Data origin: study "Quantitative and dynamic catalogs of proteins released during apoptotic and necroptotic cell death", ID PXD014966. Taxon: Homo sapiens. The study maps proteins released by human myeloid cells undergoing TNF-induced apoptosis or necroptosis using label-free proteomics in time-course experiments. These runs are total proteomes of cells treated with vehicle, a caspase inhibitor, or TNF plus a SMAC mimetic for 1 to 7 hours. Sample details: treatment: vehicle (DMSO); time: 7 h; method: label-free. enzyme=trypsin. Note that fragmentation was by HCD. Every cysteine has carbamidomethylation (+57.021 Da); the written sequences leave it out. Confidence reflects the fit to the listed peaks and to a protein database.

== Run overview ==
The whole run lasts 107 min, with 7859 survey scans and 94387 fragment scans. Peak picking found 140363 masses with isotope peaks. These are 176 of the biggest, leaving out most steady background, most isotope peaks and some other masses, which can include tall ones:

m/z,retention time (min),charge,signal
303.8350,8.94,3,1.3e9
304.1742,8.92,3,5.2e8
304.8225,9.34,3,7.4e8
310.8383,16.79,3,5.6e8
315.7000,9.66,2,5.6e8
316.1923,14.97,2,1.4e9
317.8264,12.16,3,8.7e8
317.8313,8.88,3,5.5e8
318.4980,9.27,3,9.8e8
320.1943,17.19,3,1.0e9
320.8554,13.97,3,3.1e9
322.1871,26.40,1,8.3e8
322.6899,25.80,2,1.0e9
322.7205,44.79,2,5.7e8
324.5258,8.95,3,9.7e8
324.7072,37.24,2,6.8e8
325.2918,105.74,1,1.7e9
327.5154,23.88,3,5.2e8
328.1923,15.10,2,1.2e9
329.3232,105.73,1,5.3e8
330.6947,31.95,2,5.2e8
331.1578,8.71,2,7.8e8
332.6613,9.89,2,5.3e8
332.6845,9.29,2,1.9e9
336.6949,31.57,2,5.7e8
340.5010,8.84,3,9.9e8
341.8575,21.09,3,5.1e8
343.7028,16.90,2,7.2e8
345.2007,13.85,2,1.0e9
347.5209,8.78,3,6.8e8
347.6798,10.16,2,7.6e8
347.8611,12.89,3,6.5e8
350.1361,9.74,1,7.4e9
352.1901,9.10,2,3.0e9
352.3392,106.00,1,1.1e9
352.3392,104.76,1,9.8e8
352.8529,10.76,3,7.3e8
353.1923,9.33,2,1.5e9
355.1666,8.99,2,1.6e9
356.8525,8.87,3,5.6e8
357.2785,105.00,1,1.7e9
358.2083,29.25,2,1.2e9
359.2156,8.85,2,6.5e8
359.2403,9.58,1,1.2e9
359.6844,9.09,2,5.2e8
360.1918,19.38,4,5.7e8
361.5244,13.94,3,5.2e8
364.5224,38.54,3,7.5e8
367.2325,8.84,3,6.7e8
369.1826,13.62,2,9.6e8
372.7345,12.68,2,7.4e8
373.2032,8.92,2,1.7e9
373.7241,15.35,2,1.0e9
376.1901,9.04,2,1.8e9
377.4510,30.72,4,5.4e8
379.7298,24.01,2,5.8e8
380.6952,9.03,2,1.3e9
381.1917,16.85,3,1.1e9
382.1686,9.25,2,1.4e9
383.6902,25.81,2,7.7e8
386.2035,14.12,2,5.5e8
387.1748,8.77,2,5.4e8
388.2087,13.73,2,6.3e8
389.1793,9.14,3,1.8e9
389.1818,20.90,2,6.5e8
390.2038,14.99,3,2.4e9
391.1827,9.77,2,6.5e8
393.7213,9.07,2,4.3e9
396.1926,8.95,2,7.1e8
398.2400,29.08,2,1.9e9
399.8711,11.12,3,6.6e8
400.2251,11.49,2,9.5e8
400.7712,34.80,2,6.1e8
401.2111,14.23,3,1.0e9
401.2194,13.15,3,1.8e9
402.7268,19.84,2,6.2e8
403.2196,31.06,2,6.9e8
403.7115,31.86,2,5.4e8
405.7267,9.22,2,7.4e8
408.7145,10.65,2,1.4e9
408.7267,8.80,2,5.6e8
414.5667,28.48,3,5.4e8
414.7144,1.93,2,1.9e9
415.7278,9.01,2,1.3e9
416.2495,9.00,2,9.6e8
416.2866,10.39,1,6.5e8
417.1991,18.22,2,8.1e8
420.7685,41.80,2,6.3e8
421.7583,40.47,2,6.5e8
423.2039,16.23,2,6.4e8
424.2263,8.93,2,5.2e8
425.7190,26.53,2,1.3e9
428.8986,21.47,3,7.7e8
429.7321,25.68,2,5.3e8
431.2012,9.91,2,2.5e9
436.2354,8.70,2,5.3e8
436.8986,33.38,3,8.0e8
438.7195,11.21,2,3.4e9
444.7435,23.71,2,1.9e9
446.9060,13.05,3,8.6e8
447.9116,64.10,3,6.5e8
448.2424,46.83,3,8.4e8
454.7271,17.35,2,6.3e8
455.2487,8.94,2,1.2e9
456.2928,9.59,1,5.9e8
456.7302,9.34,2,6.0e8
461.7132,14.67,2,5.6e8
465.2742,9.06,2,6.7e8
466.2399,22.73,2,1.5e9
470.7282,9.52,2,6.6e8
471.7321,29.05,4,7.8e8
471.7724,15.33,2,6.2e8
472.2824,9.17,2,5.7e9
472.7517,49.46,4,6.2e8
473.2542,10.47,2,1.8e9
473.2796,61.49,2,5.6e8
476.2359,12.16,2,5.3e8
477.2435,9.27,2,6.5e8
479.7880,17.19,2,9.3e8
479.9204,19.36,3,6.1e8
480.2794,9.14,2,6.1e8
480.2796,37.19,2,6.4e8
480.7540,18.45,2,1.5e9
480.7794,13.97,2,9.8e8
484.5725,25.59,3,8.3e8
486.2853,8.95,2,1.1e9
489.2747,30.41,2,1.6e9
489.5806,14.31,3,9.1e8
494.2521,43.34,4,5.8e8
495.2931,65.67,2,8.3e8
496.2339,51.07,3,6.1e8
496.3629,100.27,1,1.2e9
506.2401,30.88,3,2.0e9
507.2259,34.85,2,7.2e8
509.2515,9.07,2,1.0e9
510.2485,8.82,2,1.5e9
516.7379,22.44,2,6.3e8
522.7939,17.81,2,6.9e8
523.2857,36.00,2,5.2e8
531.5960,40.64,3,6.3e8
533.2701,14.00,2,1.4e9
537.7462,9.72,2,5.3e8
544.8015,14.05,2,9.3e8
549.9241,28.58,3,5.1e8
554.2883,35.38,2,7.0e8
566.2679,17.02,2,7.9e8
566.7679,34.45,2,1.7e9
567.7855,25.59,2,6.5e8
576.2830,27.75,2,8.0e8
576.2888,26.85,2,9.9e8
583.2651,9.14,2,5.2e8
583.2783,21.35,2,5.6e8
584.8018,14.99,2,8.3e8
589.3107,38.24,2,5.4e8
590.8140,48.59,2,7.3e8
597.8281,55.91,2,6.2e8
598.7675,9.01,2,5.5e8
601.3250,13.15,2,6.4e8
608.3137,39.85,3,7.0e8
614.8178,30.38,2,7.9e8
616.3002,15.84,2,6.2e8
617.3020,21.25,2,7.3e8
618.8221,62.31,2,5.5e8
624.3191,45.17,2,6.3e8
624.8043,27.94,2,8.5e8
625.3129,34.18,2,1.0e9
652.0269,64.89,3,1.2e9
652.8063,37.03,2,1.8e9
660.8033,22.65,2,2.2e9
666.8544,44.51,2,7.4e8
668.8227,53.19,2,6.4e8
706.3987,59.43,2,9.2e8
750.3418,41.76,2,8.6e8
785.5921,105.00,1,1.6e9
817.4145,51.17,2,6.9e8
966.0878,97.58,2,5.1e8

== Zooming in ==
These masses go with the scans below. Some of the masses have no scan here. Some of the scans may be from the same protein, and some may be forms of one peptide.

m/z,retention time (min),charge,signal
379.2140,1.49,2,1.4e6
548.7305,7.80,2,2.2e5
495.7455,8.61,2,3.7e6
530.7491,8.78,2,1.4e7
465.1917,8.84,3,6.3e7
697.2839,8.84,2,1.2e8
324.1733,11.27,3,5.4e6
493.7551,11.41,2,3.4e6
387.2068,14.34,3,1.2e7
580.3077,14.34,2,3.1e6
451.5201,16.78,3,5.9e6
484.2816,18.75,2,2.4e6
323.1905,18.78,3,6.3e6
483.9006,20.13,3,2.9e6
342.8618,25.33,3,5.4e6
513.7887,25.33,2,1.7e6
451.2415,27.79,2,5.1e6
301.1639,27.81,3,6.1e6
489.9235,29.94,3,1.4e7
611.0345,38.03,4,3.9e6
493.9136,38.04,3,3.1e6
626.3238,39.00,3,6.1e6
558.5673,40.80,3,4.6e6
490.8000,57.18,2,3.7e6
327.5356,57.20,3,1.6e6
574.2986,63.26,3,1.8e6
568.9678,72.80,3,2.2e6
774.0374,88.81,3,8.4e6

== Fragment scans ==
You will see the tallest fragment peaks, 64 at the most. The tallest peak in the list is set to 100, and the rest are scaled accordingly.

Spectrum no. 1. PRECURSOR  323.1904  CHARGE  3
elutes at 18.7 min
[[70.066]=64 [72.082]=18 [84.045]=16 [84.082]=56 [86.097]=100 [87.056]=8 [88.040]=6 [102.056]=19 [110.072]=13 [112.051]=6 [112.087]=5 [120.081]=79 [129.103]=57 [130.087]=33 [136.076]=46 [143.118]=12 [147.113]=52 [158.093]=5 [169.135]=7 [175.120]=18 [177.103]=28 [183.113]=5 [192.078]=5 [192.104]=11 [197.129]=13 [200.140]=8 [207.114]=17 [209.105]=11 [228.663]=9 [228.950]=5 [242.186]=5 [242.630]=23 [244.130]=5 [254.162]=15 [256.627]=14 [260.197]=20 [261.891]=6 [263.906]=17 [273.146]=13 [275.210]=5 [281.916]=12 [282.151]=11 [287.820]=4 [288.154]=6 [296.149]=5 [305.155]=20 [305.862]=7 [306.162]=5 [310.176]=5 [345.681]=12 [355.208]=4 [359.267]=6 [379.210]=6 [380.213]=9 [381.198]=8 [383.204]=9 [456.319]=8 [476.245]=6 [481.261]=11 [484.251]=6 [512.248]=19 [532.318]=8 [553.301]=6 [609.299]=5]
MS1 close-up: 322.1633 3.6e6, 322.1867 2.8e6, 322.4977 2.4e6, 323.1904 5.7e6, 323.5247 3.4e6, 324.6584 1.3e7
Interpretation: PREEPVLK [99%]
Matched peaks:
Imm-P 70.07
Imm-V 72.08
Imm-E-H2O 84.05
Imm-K-NH3 84.08
Imm-L/I 86.10
Imm-E 102.06
Imm-R-NH3 112.09
y(1)-H2O 129.10
y(1)-NH3 130.09
y(1) 147.11
internal PV-CO 169.14
b(3)++ 192.10
internal PV 197.13
y(4)++ 228.66
y(2)-H2O 242.19
b(2) 254.16
b(4)++ 256.63
y(2) 260.20
b(5)-H2O++ 296.15
b(5)++ 305.16
b(6)-H2O++ 345.68
a(3) 355.21
y(3) 359.27
b(3) 383.20
y(4) 456.32
a(4) 484.25
b(4) 512.25
b(5) 609.30

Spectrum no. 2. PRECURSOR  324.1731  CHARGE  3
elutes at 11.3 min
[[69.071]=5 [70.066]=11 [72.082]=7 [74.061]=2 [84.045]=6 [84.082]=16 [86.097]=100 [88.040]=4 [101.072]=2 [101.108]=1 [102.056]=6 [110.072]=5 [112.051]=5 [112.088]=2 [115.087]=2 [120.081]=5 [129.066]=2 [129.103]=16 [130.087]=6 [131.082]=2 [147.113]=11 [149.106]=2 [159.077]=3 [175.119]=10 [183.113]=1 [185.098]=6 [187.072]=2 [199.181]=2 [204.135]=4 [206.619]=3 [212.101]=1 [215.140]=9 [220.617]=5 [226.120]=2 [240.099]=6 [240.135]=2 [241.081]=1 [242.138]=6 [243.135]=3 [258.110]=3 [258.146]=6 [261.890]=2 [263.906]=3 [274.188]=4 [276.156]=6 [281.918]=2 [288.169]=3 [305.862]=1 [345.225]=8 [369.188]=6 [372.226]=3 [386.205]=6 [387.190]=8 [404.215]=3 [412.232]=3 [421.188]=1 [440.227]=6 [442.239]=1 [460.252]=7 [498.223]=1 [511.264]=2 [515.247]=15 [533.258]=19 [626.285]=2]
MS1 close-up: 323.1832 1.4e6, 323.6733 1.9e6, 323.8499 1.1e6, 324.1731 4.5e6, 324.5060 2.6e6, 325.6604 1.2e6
Interpretation: PRDAADAVR [99%]
Matched peaks:
Imm-P 70.07
Imm-V 72.08
Imm-D 88.04
Imm-R-NH3 112.09
y(1) 175.12
b(3)++ 185.10
b(4)-NH3++ 212.10
b(4)++ 220.62
y(2) 274.19
y(3) 345.23
b(3) 369.19
a(4) 412.23
b(4) 440.23
y(4)-H2O 442.24
y(4) 460.25
b(5) 511.26
b(6) 626.29

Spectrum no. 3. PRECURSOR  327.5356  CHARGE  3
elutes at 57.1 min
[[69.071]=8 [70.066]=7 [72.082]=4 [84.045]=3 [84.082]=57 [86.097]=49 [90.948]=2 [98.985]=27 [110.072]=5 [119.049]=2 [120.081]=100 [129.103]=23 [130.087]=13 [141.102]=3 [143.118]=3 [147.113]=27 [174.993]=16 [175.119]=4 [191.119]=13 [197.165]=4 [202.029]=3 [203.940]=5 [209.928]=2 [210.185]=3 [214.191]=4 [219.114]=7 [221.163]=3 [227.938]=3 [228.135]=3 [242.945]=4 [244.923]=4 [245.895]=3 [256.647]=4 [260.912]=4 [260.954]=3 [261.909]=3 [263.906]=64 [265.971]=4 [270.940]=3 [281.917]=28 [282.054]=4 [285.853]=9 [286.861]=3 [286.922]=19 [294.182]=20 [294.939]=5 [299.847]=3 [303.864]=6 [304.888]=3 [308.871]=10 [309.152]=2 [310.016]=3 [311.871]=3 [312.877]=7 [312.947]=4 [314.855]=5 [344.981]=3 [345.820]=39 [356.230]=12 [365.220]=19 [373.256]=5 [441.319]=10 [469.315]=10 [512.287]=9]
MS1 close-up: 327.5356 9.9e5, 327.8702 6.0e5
Interpretation: KIGGIFAFK [99%]
Matched peaks:
Imm-K-NH3 84.08
Imm-L/I 86.10
Imm-F 120.08
y(1)-H2O 129.10
y(1)-NH3 130.09
b(3)-H2O++ 141.10
y(1) 147.11
a(2) 214.19
y(6)+++ 228.14
y(4)++ 256.65
y(2) 294.18
b(4) 356.23
y(3) 365.22
a(5) 441.32
b(5) 469.32
y(4) 512.29

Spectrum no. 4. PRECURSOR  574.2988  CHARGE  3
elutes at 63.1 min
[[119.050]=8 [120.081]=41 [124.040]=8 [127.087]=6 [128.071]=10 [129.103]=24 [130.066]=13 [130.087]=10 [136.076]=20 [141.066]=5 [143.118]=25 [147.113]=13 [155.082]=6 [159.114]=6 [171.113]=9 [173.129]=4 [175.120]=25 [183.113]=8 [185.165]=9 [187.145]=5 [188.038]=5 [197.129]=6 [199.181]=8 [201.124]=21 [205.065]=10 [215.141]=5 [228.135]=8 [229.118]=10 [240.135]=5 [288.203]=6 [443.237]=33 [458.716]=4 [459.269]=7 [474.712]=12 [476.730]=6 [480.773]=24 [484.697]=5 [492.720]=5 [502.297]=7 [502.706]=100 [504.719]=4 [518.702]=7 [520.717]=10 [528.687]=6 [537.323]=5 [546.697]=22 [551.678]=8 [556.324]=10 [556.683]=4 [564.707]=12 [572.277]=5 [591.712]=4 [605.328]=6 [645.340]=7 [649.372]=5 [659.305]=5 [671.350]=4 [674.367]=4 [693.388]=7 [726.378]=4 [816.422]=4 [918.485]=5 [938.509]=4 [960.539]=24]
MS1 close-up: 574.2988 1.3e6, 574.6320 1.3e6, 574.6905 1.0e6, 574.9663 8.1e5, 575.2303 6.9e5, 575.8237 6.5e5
Interpretation: AVGM(+15.99)ASDIPGLHLPGGGR [90%]
Matched peaks:
a(2) 143.12
b(2) 171.11
y(1) 175.12
b(3) 228.14
y(5) 443.24
y(10)++ 480.77
y(6) 556.32
y(7) 693.39
y(17)-H2O++ 816.42
y(10) 960.54

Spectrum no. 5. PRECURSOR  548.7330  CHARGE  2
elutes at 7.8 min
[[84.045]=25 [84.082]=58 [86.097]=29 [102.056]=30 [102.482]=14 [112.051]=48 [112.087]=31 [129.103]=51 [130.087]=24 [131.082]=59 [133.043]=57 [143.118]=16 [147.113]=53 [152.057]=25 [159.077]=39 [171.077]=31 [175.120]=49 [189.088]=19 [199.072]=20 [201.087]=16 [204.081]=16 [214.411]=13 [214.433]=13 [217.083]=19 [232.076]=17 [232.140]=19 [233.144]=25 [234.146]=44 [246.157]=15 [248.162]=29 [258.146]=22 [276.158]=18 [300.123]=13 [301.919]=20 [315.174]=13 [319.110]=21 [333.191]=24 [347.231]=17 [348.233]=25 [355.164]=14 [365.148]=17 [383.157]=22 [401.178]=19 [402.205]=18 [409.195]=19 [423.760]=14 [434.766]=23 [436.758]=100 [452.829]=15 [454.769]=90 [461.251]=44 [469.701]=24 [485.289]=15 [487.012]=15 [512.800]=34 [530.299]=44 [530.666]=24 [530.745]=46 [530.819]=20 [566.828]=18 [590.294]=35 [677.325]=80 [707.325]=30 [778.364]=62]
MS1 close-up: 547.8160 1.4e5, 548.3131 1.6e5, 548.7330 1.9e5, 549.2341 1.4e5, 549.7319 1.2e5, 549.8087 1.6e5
Interpretation: SACASTNEEK [99%]
Matched peaks:
Imm-E-H2O 84.05
Imm-K-NH3 84.08
Imm-E 102.06
y(1)-H2O 129.10
y(1)-NH3 130.09
a(2) 131.08
Imm-C(cam) 133.04
y(1) 147.11
b(2) 159.08
y(2)-H2O 258.15
y(2) 276.16
b(3) 319.11
y(8)++ 469.70
y(6) 707.33
y(7) 778.36
Probably co-isolated: ESTTSEQSAR [z=2] - y(1) 175.12, b(2) 217.08, y(2) 246.16, y(3) 333.19, y(4) 461.25, y(5) 590.29, y(6) 677.33

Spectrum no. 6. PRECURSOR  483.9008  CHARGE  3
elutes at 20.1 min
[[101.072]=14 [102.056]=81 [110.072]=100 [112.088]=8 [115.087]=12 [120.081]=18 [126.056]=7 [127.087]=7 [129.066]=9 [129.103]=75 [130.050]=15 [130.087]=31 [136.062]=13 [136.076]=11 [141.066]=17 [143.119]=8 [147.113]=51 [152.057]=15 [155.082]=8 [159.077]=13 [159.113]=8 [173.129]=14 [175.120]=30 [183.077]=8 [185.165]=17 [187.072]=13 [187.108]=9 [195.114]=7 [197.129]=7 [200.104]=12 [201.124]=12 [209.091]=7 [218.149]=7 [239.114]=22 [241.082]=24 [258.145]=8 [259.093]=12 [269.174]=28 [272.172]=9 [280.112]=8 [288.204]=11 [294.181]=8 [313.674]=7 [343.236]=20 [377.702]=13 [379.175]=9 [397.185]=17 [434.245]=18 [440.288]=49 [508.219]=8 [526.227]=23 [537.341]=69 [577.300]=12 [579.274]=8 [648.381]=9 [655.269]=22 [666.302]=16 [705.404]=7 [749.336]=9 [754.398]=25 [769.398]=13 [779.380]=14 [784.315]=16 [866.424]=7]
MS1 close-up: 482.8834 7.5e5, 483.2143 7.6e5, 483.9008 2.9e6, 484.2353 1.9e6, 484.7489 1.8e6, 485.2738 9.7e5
Interpretation: HTSAEEEEPPPVK [99%]
Matched peaks:
Imm-E 102.06
Imm-H 110.07
y(1)-H2O 129.10
y(1)-NH3 130.09
y(1) 147.11
b(2) 239.11
y(5)++ 269.17
internal PPV 294.18
y(3) 343.24
b(4)-H2O 379.18
b(4) 397.19
y(4) 440.29
b(5)-H2O 508.22
b(5) 526.23
y(5) 537.34
b(6) 655.27
b(7) 784.32

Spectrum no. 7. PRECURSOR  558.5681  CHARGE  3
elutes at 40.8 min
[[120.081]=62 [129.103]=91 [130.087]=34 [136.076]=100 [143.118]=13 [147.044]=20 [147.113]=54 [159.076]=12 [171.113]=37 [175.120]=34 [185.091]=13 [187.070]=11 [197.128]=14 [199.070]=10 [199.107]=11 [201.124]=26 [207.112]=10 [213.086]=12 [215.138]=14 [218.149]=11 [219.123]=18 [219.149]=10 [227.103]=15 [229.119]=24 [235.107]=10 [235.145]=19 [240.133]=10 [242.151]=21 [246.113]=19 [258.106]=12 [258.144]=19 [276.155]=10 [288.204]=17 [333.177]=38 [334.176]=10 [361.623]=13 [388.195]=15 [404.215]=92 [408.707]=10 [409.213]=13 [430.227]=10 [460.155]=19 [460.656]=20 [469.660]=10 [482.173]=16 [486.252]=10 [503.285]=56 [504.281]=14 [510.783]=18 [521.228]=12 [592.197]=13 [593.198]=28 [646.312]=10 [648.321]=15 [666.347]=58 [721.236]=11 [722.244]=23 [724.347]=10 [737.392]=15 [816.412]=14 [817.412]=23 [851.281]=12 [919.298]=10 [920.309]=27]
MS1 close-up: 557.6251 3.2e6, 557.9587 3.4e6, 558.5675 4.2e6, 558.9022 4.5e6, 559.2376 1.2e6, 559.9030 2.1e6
Interpretation: LGAAPEEESAYVAGEK plus an iron(III) ion in place of three protons (+52.911 Da), site not determined [90%]
Matched peaks:
y(1)-H2O 129.10
y(1)-NH3 130.09
Imm-Y 136.08
a(2) 143.12
y(1) 147.11
internal SA 159.08
b(2) 171.11
internal GE 187.07
internal AY-CO 207.11
internal AY 235.11
internal AAP 240.13
b(3) 242.15
y(2)-H2O 258.14
y(2) 276.16
y(3) 333.18
internal AYV 334.18
y(4) 404.22
y(5)-NH3 486.25
y(5) 503.29
b(6) 592.20
y(6) 666.35
b(7) 721.24
y(7) 737.39
b(9)-H2O 919.30

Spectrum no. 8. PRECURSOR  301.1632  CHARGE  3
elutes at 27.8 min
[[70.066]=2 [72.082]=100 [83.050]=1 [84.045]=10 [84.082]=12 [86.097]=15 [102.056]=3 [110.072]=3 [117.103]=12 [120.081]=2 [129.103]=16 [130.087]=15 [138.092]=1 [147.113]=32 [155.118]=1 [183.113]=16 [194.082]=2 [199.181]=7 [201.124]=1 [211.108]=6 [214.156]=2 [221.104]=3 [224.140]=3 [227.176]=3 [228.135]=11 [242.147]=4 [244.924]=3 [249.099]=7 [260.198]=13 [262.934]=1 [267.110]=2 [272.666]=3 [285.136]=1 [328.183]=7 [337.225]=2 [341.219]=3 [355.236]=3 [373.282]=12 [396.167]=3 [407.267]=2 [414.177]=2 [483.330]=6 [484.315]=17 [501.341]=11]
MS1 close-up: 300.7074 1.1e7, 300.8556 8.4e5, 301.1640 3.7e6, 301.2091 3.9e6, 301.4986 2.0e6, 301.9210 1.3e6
Interpretation: EVEHFLK [99%]
Matched peaks:
Imm-V 72.08
Imm-E-H2O 84.05
Imm-K-NH3 84.08
Imm-L/I 86.10
a(1) 102.06
Imm-H 110.07
Imm-F 120.08
y(1)-H2O 129.10
y(1)-NH3 130.09
y(1) 147.11
a(2) 201.12
b(2)-H2O 211.11
internal EH-H2O 249.10
y(2) 260.20
internal EH 267.11
y(4)++ 272.67
internal HF 285.14
y(5)-H2O++ 328.18
internal EHF-H2O 396.17
y(3) 407.27
internal EHF 414.18

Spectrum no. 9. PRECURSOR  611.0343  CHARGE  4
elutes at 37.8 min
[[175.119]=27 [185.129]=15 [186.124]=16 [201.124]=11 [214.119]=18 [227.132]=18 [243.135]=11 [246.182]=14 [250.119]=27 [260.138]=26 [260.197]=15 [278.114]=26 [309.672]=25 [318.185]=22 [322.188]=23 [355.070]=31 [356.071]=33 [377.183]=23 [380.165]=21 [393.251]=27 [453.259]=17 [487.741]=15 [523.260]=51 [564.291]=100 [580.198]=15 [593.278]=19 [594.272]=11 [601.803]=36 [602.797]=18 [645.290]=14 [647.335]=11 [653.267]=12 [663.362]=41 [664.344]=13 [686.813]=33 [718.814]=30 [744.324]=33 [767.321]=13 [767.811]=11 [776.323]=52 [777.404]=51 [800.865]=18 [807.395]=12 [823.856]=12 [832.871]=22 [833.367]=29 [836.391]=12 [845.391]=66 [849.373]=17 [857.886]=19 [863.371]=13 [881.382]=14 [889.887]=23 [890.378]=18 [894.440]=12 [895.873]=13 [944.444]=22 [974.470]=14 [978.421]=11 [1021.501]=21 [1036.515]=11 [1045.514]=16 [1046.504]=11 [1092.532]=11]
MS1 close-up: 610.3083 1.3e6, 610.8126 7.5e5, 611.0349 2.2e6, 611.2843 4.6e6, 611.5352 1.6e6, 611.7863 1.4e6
Interpretation: LAHGGQVNLDM(+15.99)EDHRDEDFVK [99%]
Matched peaks:
b(2) 185.13
internal VN-CO 186.12
internal VN 214.12
y(2) 246.18
b(3) 322.19
y(3) 393.25
y(8)++ 523.26
b(6) 564.29
y(10)++ 645.29
b(7) 663.36
y(11)-CH4SO++ 686.81
y(11)++ 718.81
y(12)-CH4SO++ 744.32
y(12)-H2O++ 767.32
y(12)-NH3++ 767.81
y(12)++ 776.32
b(8) 777.40
y(13)-CH4SO++ 800.87
y(13)-H2O++ 823.86
y(13)++ 832.87
y(13)++ isotope 833.37
b(15)-H2O++ 836.39
b(15)++ 845.39
y(14)-CH4SO++ 857.89
y(14)-NH3++ 881.38
y(14)++ 889.89
y(8) 1045.51

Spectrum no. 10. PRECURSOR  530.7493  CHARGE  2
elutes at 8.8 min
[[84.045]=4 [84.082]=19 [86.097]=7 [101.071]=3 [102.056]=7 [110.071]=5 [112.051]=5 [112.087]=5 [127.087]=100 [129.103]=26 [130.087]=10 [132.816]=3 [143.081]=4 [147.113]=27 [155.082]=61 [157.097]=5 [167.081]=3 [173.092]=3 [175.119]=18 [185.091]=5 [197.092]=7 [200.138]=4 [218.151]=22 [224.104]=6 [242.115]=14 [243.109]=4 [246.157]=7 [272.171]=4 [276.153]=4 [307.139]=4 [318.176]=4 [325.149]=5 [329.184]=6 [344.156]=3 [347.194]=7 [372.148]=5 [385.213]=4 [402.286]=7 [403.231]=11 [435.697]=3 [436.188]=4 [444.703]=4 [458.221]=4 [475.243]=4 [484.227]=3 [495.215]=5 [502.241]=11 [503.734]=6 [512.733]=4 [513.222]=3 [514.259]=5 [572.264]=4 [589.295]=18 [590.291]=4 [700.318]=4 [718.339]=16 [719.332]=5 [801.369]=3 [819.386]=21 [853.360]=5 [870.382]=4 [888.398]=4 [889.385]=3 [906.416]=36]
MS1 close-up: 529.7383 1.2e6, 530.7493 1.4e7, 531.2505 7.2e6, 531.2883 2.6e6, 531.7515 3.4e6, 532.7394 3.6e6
Interpretation: GPSTENQEAK [99%]
Matched peaks:
Imm-E-H2O 84.05
Imm-K-NH3 84.08
Imm-Q 101.07
Imm-E 102.06
a(2) 127.09
y(1)-H2O 129.10
y(1)-NH3 130.09
y(1) 147.11
b(2) 155.08
internal PS-CO 157.10
internal PS-H2O 167.08
internal PS 185.09
y(2)-H2O 200.14
y(2) 218.15
b(3)-H2O 224.10
b(3) 242.12
internal NQ 243.11
b(4)-H2O 325.15
y(3)-H2O 329.18
y(3) 347.19
y(8)-H2O++ 444.70
y(4)-NH3 458.22
y(9)++ 502.24
y(5)-NH3 572.26
y(5) 589.30
y(6) 718.34
y(7)-H2O 801.37
y(7) 819.39
y(8)-NH3 889.39
y(8) 906.42

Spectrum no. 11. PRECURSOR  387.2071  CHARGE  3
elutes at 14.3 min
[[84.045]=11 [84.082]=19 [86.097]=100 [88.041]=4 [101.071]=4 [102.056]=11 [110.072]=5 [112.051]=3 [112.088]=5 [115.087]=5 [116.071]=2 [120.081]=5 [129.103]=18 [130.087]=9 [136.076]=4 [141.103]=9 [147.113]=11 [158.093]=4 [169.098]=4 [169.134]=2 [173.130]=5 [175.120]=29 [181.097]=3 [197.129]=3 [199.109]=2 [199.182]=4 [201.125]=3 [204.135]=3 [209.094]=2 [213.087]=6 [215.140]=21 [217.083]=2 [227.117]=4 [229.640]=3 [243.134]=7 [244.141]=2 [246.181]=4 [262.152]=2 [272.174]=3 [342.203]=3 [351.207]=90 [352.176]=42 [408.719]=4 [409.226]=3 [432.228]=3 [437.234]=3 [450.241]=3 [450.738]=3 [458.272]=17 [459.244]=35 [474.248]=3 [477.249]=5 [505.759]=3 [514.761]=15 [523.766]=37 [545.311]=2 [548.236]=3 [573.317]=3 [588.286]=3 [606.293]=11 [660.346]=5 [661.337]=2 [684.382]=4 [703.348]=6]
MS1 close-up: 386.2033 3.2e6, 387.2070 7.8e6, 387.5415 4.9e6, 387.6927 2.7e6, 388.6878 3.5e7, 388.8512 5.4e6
Interpretation: LETDSRPVSR [99%]
Matched peaks:
Imm-E-H2O 84.05
Imm-L/I 86.10
Imm-D 88.04
Imm-E 102.06
Imm-R-NH3 112.09
y(1)-NH3 158.09
internal PV-CO 169.13
y(1) 175.12
internal PV 197.13
a(2) 215.14
internal TD 217.08
y(4)++ 229.64
b(2) 243.13
y(2)-H2O 244.14
y(2) 262.15
y(6)-H2O++ 342.20
y(6)++ 351.21
y(7)++ 408.72
y(8)-H2O++ 450.24
y(4) 458.27
y(8)++ 459.24
y(9)-H2O++ 514.76
y(9)++ 523.77
y(6)-NH3 684.38

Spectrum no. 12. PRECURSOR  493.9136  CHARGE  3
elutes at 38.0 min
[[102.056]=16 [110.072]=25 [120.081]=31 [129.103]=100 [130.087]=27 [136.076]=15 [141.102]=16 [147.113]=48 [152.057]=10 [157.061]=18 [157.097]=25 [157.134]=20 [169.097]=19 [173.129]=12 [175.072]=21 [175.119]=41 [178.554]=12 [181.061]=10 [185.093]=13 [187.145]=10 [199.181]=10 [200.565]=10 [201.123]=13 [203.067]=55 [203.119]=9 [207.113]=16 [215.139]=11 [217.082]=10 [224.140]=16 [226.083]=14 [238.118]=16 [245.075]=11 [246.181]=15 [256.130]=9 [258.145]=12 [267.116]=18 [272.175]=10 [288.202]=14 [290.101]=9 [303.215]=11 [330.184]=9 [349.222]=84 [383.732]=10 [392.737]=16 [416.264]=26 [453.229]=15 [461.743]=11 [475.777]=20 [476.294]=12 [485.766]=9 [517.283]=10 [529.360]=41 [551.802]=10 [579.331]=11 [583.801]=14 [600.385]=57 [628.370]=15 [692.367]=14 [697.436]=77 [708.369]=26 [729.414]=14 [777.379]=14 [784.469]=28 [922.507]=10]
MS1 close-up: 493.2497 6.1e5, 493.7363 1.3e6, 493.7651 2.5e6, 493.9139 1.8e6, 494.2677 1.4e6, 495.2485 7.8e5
Interpretation: QNAPM(+15.99)TLEEFRK [90%]
Matched peaks:
Imm-E 102.06
Imm-F 120.08
y(1)-H2O 129.10
y(1)-NH3 130.09
y(1) 147.11
b(2)-NH3 226.08
y(2) 303.22
y(9)-CH4SO++ 551.80
y(4) 579.33
y(9)++ 583.80
y(5) 708.37
y(7) 922.51

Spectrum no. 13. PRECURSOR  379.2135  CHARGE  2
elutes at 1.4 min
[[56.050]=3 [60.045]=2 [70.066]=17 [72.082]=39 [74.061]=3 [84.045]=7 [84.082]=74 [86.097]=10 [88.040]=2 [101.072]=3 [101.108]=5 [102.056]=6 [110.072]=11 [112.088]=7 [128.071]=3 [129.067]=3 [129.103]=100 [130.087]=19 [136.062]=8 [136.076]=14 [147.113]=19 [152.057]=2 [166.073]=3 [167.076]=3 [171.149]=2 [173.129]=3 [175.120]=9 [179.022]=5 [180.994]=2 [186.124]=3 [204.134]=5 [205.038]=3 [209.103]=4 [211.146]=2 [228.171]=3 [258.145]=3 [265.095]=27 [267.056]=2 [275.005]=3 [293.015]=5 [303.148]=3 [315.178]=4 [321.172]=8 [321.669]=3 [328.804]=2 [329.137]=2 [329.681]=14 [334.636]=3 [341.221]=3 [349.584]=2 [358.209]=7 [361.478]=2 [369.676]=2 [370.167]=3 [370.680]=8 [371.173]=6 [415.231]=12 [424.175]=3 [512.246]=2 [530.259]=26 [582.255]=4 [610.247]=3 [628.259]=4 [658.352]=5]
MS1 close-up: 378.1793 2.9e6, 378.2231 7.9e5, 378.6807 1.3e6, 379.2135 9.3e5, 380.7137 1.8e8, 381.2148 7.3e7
Interpretation: VKDGPGGK [99%]
Matched peaks:
Imm-P 70.07
Imm-V 72.08
Imm-K-NH3 84.08
Imm-D 88.04
Imm-K 101.11
y(1)-H2O 129.10
y(1)-NH3 130.09
y(1) 147.11
y(2)-H2O 186.12
y(2) 204.13
b(2)-NH3 211.15
b(2) 228.17
y(7)++ 329.68
y(4) 358.21
y(5) 415.23
y(6)-H2O 512.25
y(6) 530.26
y(7) 658.35

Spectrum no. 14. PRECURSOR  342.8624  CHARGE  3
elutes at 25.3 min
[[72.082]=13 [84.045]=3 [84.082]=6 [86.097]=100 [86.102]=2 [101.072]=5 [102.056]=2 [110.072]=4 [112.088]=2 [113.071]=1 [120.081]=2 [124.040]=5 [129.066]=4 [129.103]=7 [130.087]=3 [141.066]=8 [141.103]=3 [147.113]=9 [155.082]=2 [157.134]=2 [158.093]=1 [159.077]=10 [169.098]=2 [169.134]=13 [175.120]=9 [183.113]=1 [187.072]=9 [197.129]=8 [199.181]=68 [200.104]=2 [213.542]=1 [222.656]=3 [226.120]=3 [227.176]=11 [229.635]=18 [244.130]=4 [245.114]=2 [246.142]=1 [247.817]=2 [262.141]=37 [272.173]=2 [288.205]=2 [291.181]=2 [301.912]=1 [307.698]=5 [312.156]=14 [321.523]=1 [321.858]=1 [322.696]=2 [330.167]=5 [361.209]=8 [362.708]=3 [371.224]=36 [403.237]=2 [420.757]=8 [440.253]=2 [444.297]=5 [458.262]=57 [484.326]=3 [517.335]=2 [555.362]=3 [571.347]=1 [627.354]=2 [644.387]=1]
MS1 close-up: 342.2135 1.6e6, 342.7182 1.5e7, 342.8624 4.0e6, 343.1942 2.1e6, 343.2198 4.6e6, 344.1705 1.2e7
Interpretation: GEVPAELRR [98%]
Matched peaks:
Imm-V 72.08
Imm-E-H2O 84.05
Imm-L/I 86.10
Imm-E 102.06
Imm-R-NH3 112.09
y(1)-NH3 158.09
a(2) 159.08
y(1) 175.12
b(2) 187.07
y(3)++ 222.66
y(6)+++ 247.82
y(5)++ 322.70
y(6)-NH3++ 362.71
y(6)++ 371.22
y(7)++ 420.76
y(5)-NH3 627.35
y(5) 644.39

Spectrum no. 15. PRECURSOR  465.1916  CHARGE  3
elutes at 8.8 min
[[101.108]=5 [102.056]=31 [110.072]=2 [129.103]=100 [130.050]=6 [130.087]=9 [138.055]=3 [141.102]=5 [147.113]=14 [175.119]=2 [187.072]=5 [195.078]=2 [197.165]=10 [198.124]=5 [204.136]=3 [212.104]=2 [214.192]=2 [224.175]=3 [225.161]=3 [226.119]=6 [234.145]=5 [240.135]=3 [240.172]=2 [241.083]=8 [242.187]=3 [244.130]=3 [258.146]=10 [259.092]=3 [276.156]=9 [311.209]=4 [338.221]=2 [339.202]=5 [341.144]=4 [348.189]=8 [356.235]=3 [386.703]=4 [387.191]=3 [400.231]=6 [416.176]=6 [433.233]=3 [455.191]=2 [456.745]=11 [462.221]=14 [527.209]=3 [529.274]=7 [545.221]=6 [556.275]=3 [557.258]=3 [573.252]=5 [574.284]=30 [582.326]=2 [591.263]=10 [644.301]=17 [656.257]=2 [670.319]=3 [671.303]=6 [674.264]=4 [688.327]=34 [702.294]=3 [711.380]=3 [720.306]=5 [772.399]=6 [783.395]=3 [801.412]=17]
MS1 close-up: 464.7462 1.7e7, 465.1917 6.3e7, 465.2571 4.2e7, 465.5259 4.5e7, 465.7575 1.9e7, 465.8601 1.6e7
Interpretation: DKGDEEEEGEEK [99%]
Matched peaks:
Imm-K 101.11
Imm-E 102.06
y(1)-H2O 129.10
y(1)-NH3 130.09
y(1) 147.11
b(2)-H2O 226.12
b(2) 244.13
y(2)-H2O 258.15
y(2) 276.16
y(3)-H2O 387.19
b(4) 416.18
y(4) 462.22
b(5)-H2O 527.21
b(5) 545.22
y(5)-H2O 573.25
y(5) 591.26
b(6)-H2O 656.26
b(6) 674.26
y(6)-H2O 702.29
y(6) 720.31
Probably co-isolated: KINPENSK [z=2] - y(2) 234.15, b(2) 242.19, y(3) 348.19, y(5) 574.28, b(5) 582.33, y(6) 688.33, y(7) 801.41

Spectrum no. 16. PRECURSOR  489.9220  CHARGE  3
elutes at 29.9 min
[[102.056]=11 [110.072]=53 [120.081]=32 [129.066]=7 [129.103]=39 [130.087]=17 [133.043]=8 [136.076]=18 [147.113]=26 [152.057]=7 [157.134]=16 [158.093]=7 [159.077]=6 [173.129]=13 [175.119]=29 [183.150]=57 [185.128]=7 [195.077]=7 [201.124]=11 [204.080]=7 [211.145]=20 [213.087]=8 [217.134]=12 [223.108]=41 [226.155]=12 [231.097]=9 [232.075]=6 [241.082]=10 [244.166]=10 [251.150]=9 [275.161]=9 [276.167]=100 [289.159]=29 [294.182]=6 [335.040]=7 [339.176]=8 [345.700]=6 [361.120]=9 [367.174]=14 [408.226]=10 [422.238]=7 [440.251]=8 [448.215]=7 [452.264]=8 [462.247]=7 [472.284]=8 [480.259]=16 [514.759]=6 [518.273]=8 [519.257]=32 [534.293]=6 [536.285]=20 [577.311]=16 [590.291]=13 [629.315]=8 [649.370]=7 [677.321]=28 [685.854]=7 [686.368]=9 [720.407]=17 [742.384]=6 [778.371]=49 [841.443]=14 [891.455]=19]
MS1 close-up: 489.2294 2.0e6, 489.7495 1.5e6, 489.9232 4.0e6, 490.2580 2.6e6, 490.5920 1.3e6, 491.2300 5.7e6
Interpretation: PLASAHLTSAAGDTR [99%]
Matched peaks:
Imm-H 110.07
internal AG 129.07
internal LA-CO 157.13
y(1)-NH3 158.09
internal AS 159.08
y(1) 175.12
a(2) 183.15
internal LA 185.13
b(2) 211.15
internal HL 251.15
y(2) 276.17
b(6)++ 289.16
b(7)++ 345.70
internal ASAH 367.17
b(5)-H2O 422.24
b(5) 440.25
y(4) 448.22
y(10)++ 514.76
y(5) 519.26
b(6) 577.31
y(6) 590.29
y(13)++ 629.32
y(7) 677.32
y(14)++ 685.85
y(8) 778.37
y(9) 891.46

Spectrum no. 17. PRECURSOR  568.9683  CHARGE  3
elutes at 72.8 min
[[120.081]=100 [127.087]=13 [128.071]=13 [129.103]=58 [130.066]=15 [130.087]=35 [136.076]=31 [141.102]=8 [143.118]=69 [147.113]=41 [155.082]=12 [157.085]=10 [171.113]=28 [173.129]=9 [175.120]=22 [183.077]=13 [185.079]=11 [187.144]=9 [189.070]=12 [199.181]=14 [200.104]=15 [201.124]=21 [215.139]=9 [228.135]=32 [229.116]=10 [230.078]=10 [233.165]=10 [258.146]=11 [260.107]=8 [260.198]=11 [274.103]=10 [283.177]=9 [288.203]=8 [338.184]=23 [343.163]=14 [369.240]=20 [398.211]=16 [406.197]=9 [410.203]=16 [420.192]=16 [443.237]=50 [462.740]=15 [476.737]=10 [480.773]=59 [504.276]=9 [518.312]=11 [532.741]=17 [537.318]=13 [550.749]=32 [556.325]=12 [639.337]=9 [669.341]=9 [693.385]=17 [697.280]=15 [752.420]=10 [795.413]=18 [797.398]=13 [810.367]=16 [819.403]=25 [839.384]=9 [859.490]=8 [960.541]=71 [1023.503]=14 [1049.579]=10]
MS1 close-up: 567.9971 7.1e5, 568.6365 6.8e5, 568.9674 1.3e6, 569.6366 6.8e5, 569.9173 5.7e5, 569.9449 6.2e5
Against scan 4, the neutral mass is about 15.99 Da lighter. The peaks in common include scan 4's b(2), b(3), y(1), y(5), y(6), y(7), y(10) and y(10)++.
Interpretation: AVGMASDIPGLHLPGGGR [90%]
Matched peaks:
a(2) 143.12
b(2) 171.11
y(1) 175.12
b(3) 228.14
internal GMA 260.11
internal ASD 274.10
y(5) 443.24
y(10)++ 480.77
internal PGLHL 518.31
y(11)++ 537.32
y(6) 556.33
y(7) 693.39
y(10) 960.54

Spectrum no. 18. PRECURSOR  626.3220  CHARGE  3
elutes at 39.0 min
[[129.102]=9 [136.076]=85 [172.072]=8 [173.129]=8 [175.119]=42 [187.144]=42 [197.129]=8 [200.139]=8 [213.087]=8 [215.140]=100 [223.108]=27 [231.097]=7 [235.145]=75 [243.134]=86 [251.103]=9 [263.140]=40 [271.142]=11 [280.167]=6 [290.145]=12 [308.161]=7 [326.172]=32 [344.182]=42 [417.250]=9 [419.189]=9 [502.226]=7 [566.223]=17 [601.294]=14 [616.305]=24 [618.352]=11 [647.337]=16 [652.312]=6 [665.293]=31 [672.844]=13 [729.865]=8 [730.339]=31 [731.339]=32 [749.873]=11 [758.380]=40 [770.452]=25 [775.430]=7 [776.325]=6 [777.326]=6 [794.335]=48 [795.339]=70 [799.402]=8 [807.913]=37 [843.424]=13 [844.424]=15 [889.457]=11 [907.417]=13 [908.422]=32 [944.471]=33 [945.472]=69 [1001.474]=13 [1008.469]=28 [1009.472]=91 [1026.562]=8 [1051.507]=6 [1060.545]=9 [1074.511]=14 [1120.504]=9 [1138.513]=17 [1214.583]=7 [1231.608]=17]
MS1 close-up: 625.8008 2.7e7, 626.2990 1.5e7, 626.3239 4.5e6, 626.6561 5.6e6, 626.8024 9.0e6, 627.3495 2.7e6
Interpretation: VYVGNLGNNGNKTELER [99%]
Matched peaks:
Imm-Y 136.08
y(1) 175.12
a(2) 235.15
b(2) 263.14
internal VGN 271.14
internal TEL-H2O 326.17
internal TEL 344.18
y(3) 417.25
y(11)++ 616.31
y(5) 647.34
y(12)++ 672.84
y(13)++ 729.87
y(14)-NH3++ 749.87
y(14)++ 758.38
y(6) 775.43
b(8)-H2O 799.40
y(15)++ 807.91
b(16)-NH3++ 843.42
y(9) 1060.55
y(11)-NH3 1214.58
y(11) 1231.61

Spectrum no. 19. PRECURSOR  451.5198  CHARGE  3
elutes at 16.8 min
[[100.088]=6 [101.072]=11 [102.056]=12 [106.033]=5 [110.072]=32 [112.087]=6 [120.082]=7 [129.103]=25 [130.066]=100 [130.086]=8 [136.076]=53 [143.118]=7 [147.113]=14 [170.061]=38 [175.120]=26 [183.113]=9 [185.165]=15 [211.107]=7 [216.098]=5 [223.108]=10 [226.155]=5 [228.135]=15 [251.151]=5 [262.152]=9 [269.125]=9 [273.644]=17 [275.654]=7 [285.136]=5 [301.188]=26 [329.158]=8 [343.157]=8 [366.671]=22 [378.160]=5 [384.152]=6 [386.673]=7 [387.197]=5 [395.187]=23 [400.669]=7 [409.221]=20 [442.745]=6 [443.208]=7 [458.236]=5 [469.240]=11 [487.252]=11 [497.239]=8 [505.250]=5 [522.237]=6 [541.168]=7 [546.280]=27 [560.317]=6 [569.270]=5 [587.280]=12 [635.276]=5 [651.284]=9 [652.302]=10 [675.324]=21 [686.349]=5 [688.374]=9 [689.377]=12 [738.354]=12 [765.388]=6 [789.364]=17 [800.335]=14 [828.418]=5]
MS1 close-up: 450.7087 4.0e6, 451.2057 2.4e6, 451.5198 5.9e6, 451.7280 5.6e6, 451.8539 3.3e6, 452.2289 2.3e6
Interpretation: no reliable match

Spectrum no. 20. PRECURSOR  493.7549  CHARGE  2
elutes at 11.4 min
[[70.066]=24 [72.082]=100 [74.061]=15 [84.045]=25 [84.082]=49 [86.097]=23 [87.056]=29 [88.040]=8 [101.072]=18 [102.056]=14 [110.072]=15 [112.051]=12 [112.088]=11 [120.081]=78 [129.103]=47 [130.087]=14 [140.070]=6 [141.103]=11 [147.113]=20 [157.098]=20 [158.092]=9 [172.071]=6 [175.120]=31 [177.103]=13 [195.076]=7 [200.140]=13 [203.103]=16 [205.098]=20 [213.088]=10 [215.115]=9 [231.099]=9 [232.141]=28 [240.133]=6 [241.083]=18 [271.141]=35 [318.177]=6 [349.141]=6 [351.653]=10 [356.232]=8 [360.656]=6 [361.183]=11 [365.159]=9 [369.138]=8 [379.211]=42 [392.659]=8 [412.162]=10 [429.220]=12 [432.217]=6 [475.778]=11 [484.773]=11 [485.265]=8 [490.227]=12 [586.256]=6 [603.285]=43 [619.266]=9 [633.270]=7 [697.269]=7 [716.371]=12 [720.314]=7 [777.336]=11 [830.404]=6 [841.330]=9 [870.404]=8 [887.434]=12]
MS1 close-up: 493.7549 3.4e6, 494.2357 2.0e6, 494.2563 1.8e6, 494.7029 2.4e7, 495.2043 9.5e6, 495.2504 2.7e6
Interpretation: VGNLGNNGNK [99%]
Matched peaks:
Imm-V 72.08
Imm-K-NH3 84.08
Imm-L/I 86.10
Imm-N 87.06
a(2) 129.10
y(1)-NH3 130.09
y(1) 147.11
b(2) 157.10
b(3) 271.14
y(3) 318.18
y(4) 432.22
y(6)-NH3 586.26
y(6) 603.29
y(7) 716.37
y(8) 830.40
y(9)-NH3 870.40
y(9) 887.43

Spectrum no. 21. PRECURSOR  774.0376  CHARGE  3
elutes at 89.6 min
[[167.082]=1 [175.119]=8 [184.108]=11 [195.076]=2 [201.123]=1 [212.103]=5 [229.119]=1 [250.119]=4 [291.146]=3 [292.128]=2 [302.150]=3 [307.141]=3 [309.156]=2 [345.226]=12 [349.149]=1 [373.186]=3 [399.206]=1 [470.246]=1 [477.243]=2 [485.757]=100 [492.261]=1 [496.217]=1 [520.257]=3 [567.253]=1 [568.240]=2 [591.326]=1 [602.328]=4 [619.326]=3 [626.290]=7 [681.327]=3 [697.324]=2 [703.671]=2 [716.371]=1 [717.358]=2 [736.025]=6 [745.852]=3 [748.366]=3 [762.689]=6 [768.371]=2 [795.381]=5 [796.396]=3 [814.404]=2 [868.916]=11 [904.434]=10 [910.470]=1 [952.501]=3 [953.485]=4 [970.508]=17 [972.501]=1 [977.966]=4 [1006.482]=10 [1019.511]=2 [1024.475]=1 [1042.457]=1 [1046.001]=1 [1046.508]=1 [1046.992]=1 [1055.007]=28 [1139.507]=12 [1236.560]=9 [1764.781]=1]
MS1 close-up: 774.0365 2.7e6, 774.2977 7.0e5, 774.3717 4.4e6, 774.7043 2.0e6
Interpretation: NPPGFAFVEFEDPRDAADAVR [99%]
Matched peaks:
y(1) 175.12
a(2) 184.11
b(2)-NH3 195.08
internal VE-CO 201.12
b(2) 212.10
internal VE 229.12
b(3)-H2O 291.15
b(3)-NH3 292.13
internal PGF 302.15
b(3) 309.16
y(3) 345.23
b(4)-NH3 349.15
internal PGFA 373.19
internal PPGF 399.21
y(9)-NH3++ 477.24
y(9)++ 485.76
b(5)-NH3 496.22
internal PGFAF 520.26
b(6)-NH3 567.25
y(6) 602.33
internal PGFAFV 619.33
internal PRDAAD 626.29
y(12)++ 681.33
y(19)+++ 703.67
y(7) 717.36
y(20)+++ 736.03
y(13)++ 745.85
y(14)++ 795.38
y(15)++ 868.92
y(16)++ 904.43
y(9)-H2O 952.50
y(9)-NH3 953.49
y(9) 970.51
y(17)++ 977.97
y(18)++ 1006.48
y(19)-H2O++ 1046.00
y(19)-H2O++ isotope 1046.51
y(19)++ 1055.01

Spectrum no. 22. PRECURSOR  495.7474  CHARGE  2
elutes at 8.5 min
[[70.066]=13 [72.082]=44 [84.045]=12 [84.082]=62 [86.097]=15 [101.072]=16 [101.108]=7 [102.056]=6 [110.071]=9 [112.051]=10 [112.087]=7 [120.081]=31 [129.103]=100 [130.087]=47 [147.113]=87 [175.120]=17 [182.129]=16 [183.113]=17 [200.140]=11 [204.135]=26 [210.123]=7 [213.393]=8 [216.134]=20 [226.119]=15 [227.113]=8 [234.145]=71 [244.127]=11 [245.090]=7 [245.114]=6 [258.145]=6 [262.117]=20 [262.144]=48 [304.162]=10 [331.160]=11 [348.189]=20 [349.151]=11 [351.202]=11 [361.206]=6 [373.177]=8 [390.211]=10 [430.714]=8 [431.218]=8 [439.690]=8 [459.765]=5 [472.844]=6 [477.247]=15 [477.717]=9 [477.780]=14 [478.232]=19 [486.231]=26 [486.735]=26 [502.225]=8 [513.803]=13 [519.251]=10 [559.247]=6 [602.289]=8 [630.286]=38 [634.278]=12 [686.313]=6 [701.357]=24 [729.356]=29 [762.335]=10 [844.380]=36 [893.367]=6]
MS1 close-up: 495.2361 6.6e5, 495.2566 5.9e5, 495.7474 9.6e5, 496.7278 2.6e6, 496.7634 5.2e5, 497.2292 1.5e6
Interpretation: SREEGAVDK [99%]
Matched peaks:
Imm-V 72.08
Imm-E-H2O 84.05
Imm-K-NH3 84.08
Imm-K 101.11
Imm-E 102.06
Imm-R-NH3 112.09
y(1)-H2O 129.10
y(1)-NH3 130.09
y(1) 147.11
b(2)-NH3 227.11
y(2)-H2O 244.13
y(2)-NH3 245.11
y(2) 262.14
y(3) 361.21
b(3) 373.18
parent-H2O++ 486.74
b(4) 502.23
b(5) 559.25
a(6) 602.29
b(6) 630.29
a(7) 701.36
b(7) 729.36
b(8) 844.38

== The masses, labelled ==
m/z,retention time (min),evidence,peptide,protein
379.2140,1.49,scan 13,VKDGPGGK,SCP2
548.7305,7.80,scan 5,SACASTNEEK,NSD3
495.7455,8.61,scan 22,SREEGAVDK,NCAPG2
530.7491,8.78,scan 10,GPSTENQEAK,GBF1
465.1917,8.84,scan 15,DKGDEEEEGEEK,CANX
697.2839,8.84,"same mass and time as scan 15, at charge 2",DKGDEEEEGEEK,CANX
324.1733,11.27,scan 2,PRDAADAVR,SRSF3
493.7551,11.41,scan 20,VGNLGNNGNK,SRSF3
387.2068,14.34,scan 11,LETDSRPVSR,NCAPG2
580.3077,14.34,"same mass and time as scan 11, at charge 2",LETDSRPVSR,NCAPG2
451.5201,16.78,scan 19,unknown,-
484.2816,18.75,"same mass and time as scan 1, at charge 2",PREEPVLK,NSD3
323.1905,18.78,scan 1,PREEPVLK,NSD3
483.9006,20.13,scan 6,HTSAEEEEPPPVK,NSD3
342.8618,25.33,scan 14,GEVPAELRR,NSFL1C
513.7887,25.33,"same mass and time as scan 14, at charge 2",GEVPAELRR,NSFL1C
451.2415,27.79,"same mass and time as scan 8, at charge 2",EVEHFLK,SLC16A3 (or a close relative)
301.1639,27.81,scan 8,EVEHFLK,SLC16A3 (or a close relative)
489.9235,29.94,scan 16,PLASAHLTSAAGDTR,GBF1
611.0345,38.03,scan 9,LAHGGQVNLDM(+15.99)EDHRDEDFVK,NSFL1C
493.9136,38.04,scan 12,QNAPM(+15.99)TLEEFRK,GBF1
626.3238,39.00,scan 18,VYVGNLGNNGNKTELER,SRSF3
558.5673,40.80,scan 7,"LGAAPEEESAYVAGEK plus an iron(III) ion in place of three protons (+52.911 Da), site not determined",NSFL1C
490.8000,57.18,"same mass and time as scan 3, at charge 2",KIGGIFAFK,SCP2
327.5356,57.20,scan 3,KIGGIFAFK,SCP2
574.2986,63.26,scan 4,AVGM(+15.99)ASDIPGLHLPGGGR,GBF1
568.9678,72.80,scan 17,AVGMASDIPGLHLPGGGR,GBF1
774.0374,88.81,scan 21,NPPGFAFVEFEDPRDAADAVR,SRSF3

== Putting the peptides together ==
- Scans 1, 5 and 6: 3 peptides of Histone-lysine N-methyltransferase NSD3 (NSD3, Q9BZ95). These scans cover residues 238-245, 455-467 and 1290-1299 of its 1437 residues.
- Scans 2, 18, 20 and 21: 4 peptides of Serine/arginine-rich splicing factor 3 (SRSF3, P84103). These scans cover residues 12-28 and 44-64 of its 164 residues.
- Scans 3 and 13: 2 peptides of Sterol carrier protein 2 (SCP2, P22307). These scans cover residues 454-470 of its 547 residues.
- Scans 4, 10, 12, 16 and 17: 4 peptides of Golgi-specific brefeldin A-resistance guanine nucleotide exchange factor 1 (GBF1, Q92538). These scans cover residues 635-652, 846-857, 1096-1105 and 1736-1750 of its 1860 residues.
- Scans 7, 9 and 14: 3 peptides of NSFL1 cofactor p47 (NSFL1C, Q9UNZ2). These scans cover residues 157-172 and 216-245 of its 370 residues.
- Scans 11 and 22: 2 peptides of Condensin-2 complex subunit G2 (NCAPG2, Q86XI2). These scans cover residues 507-516 and 696-704 of its 1143 residues.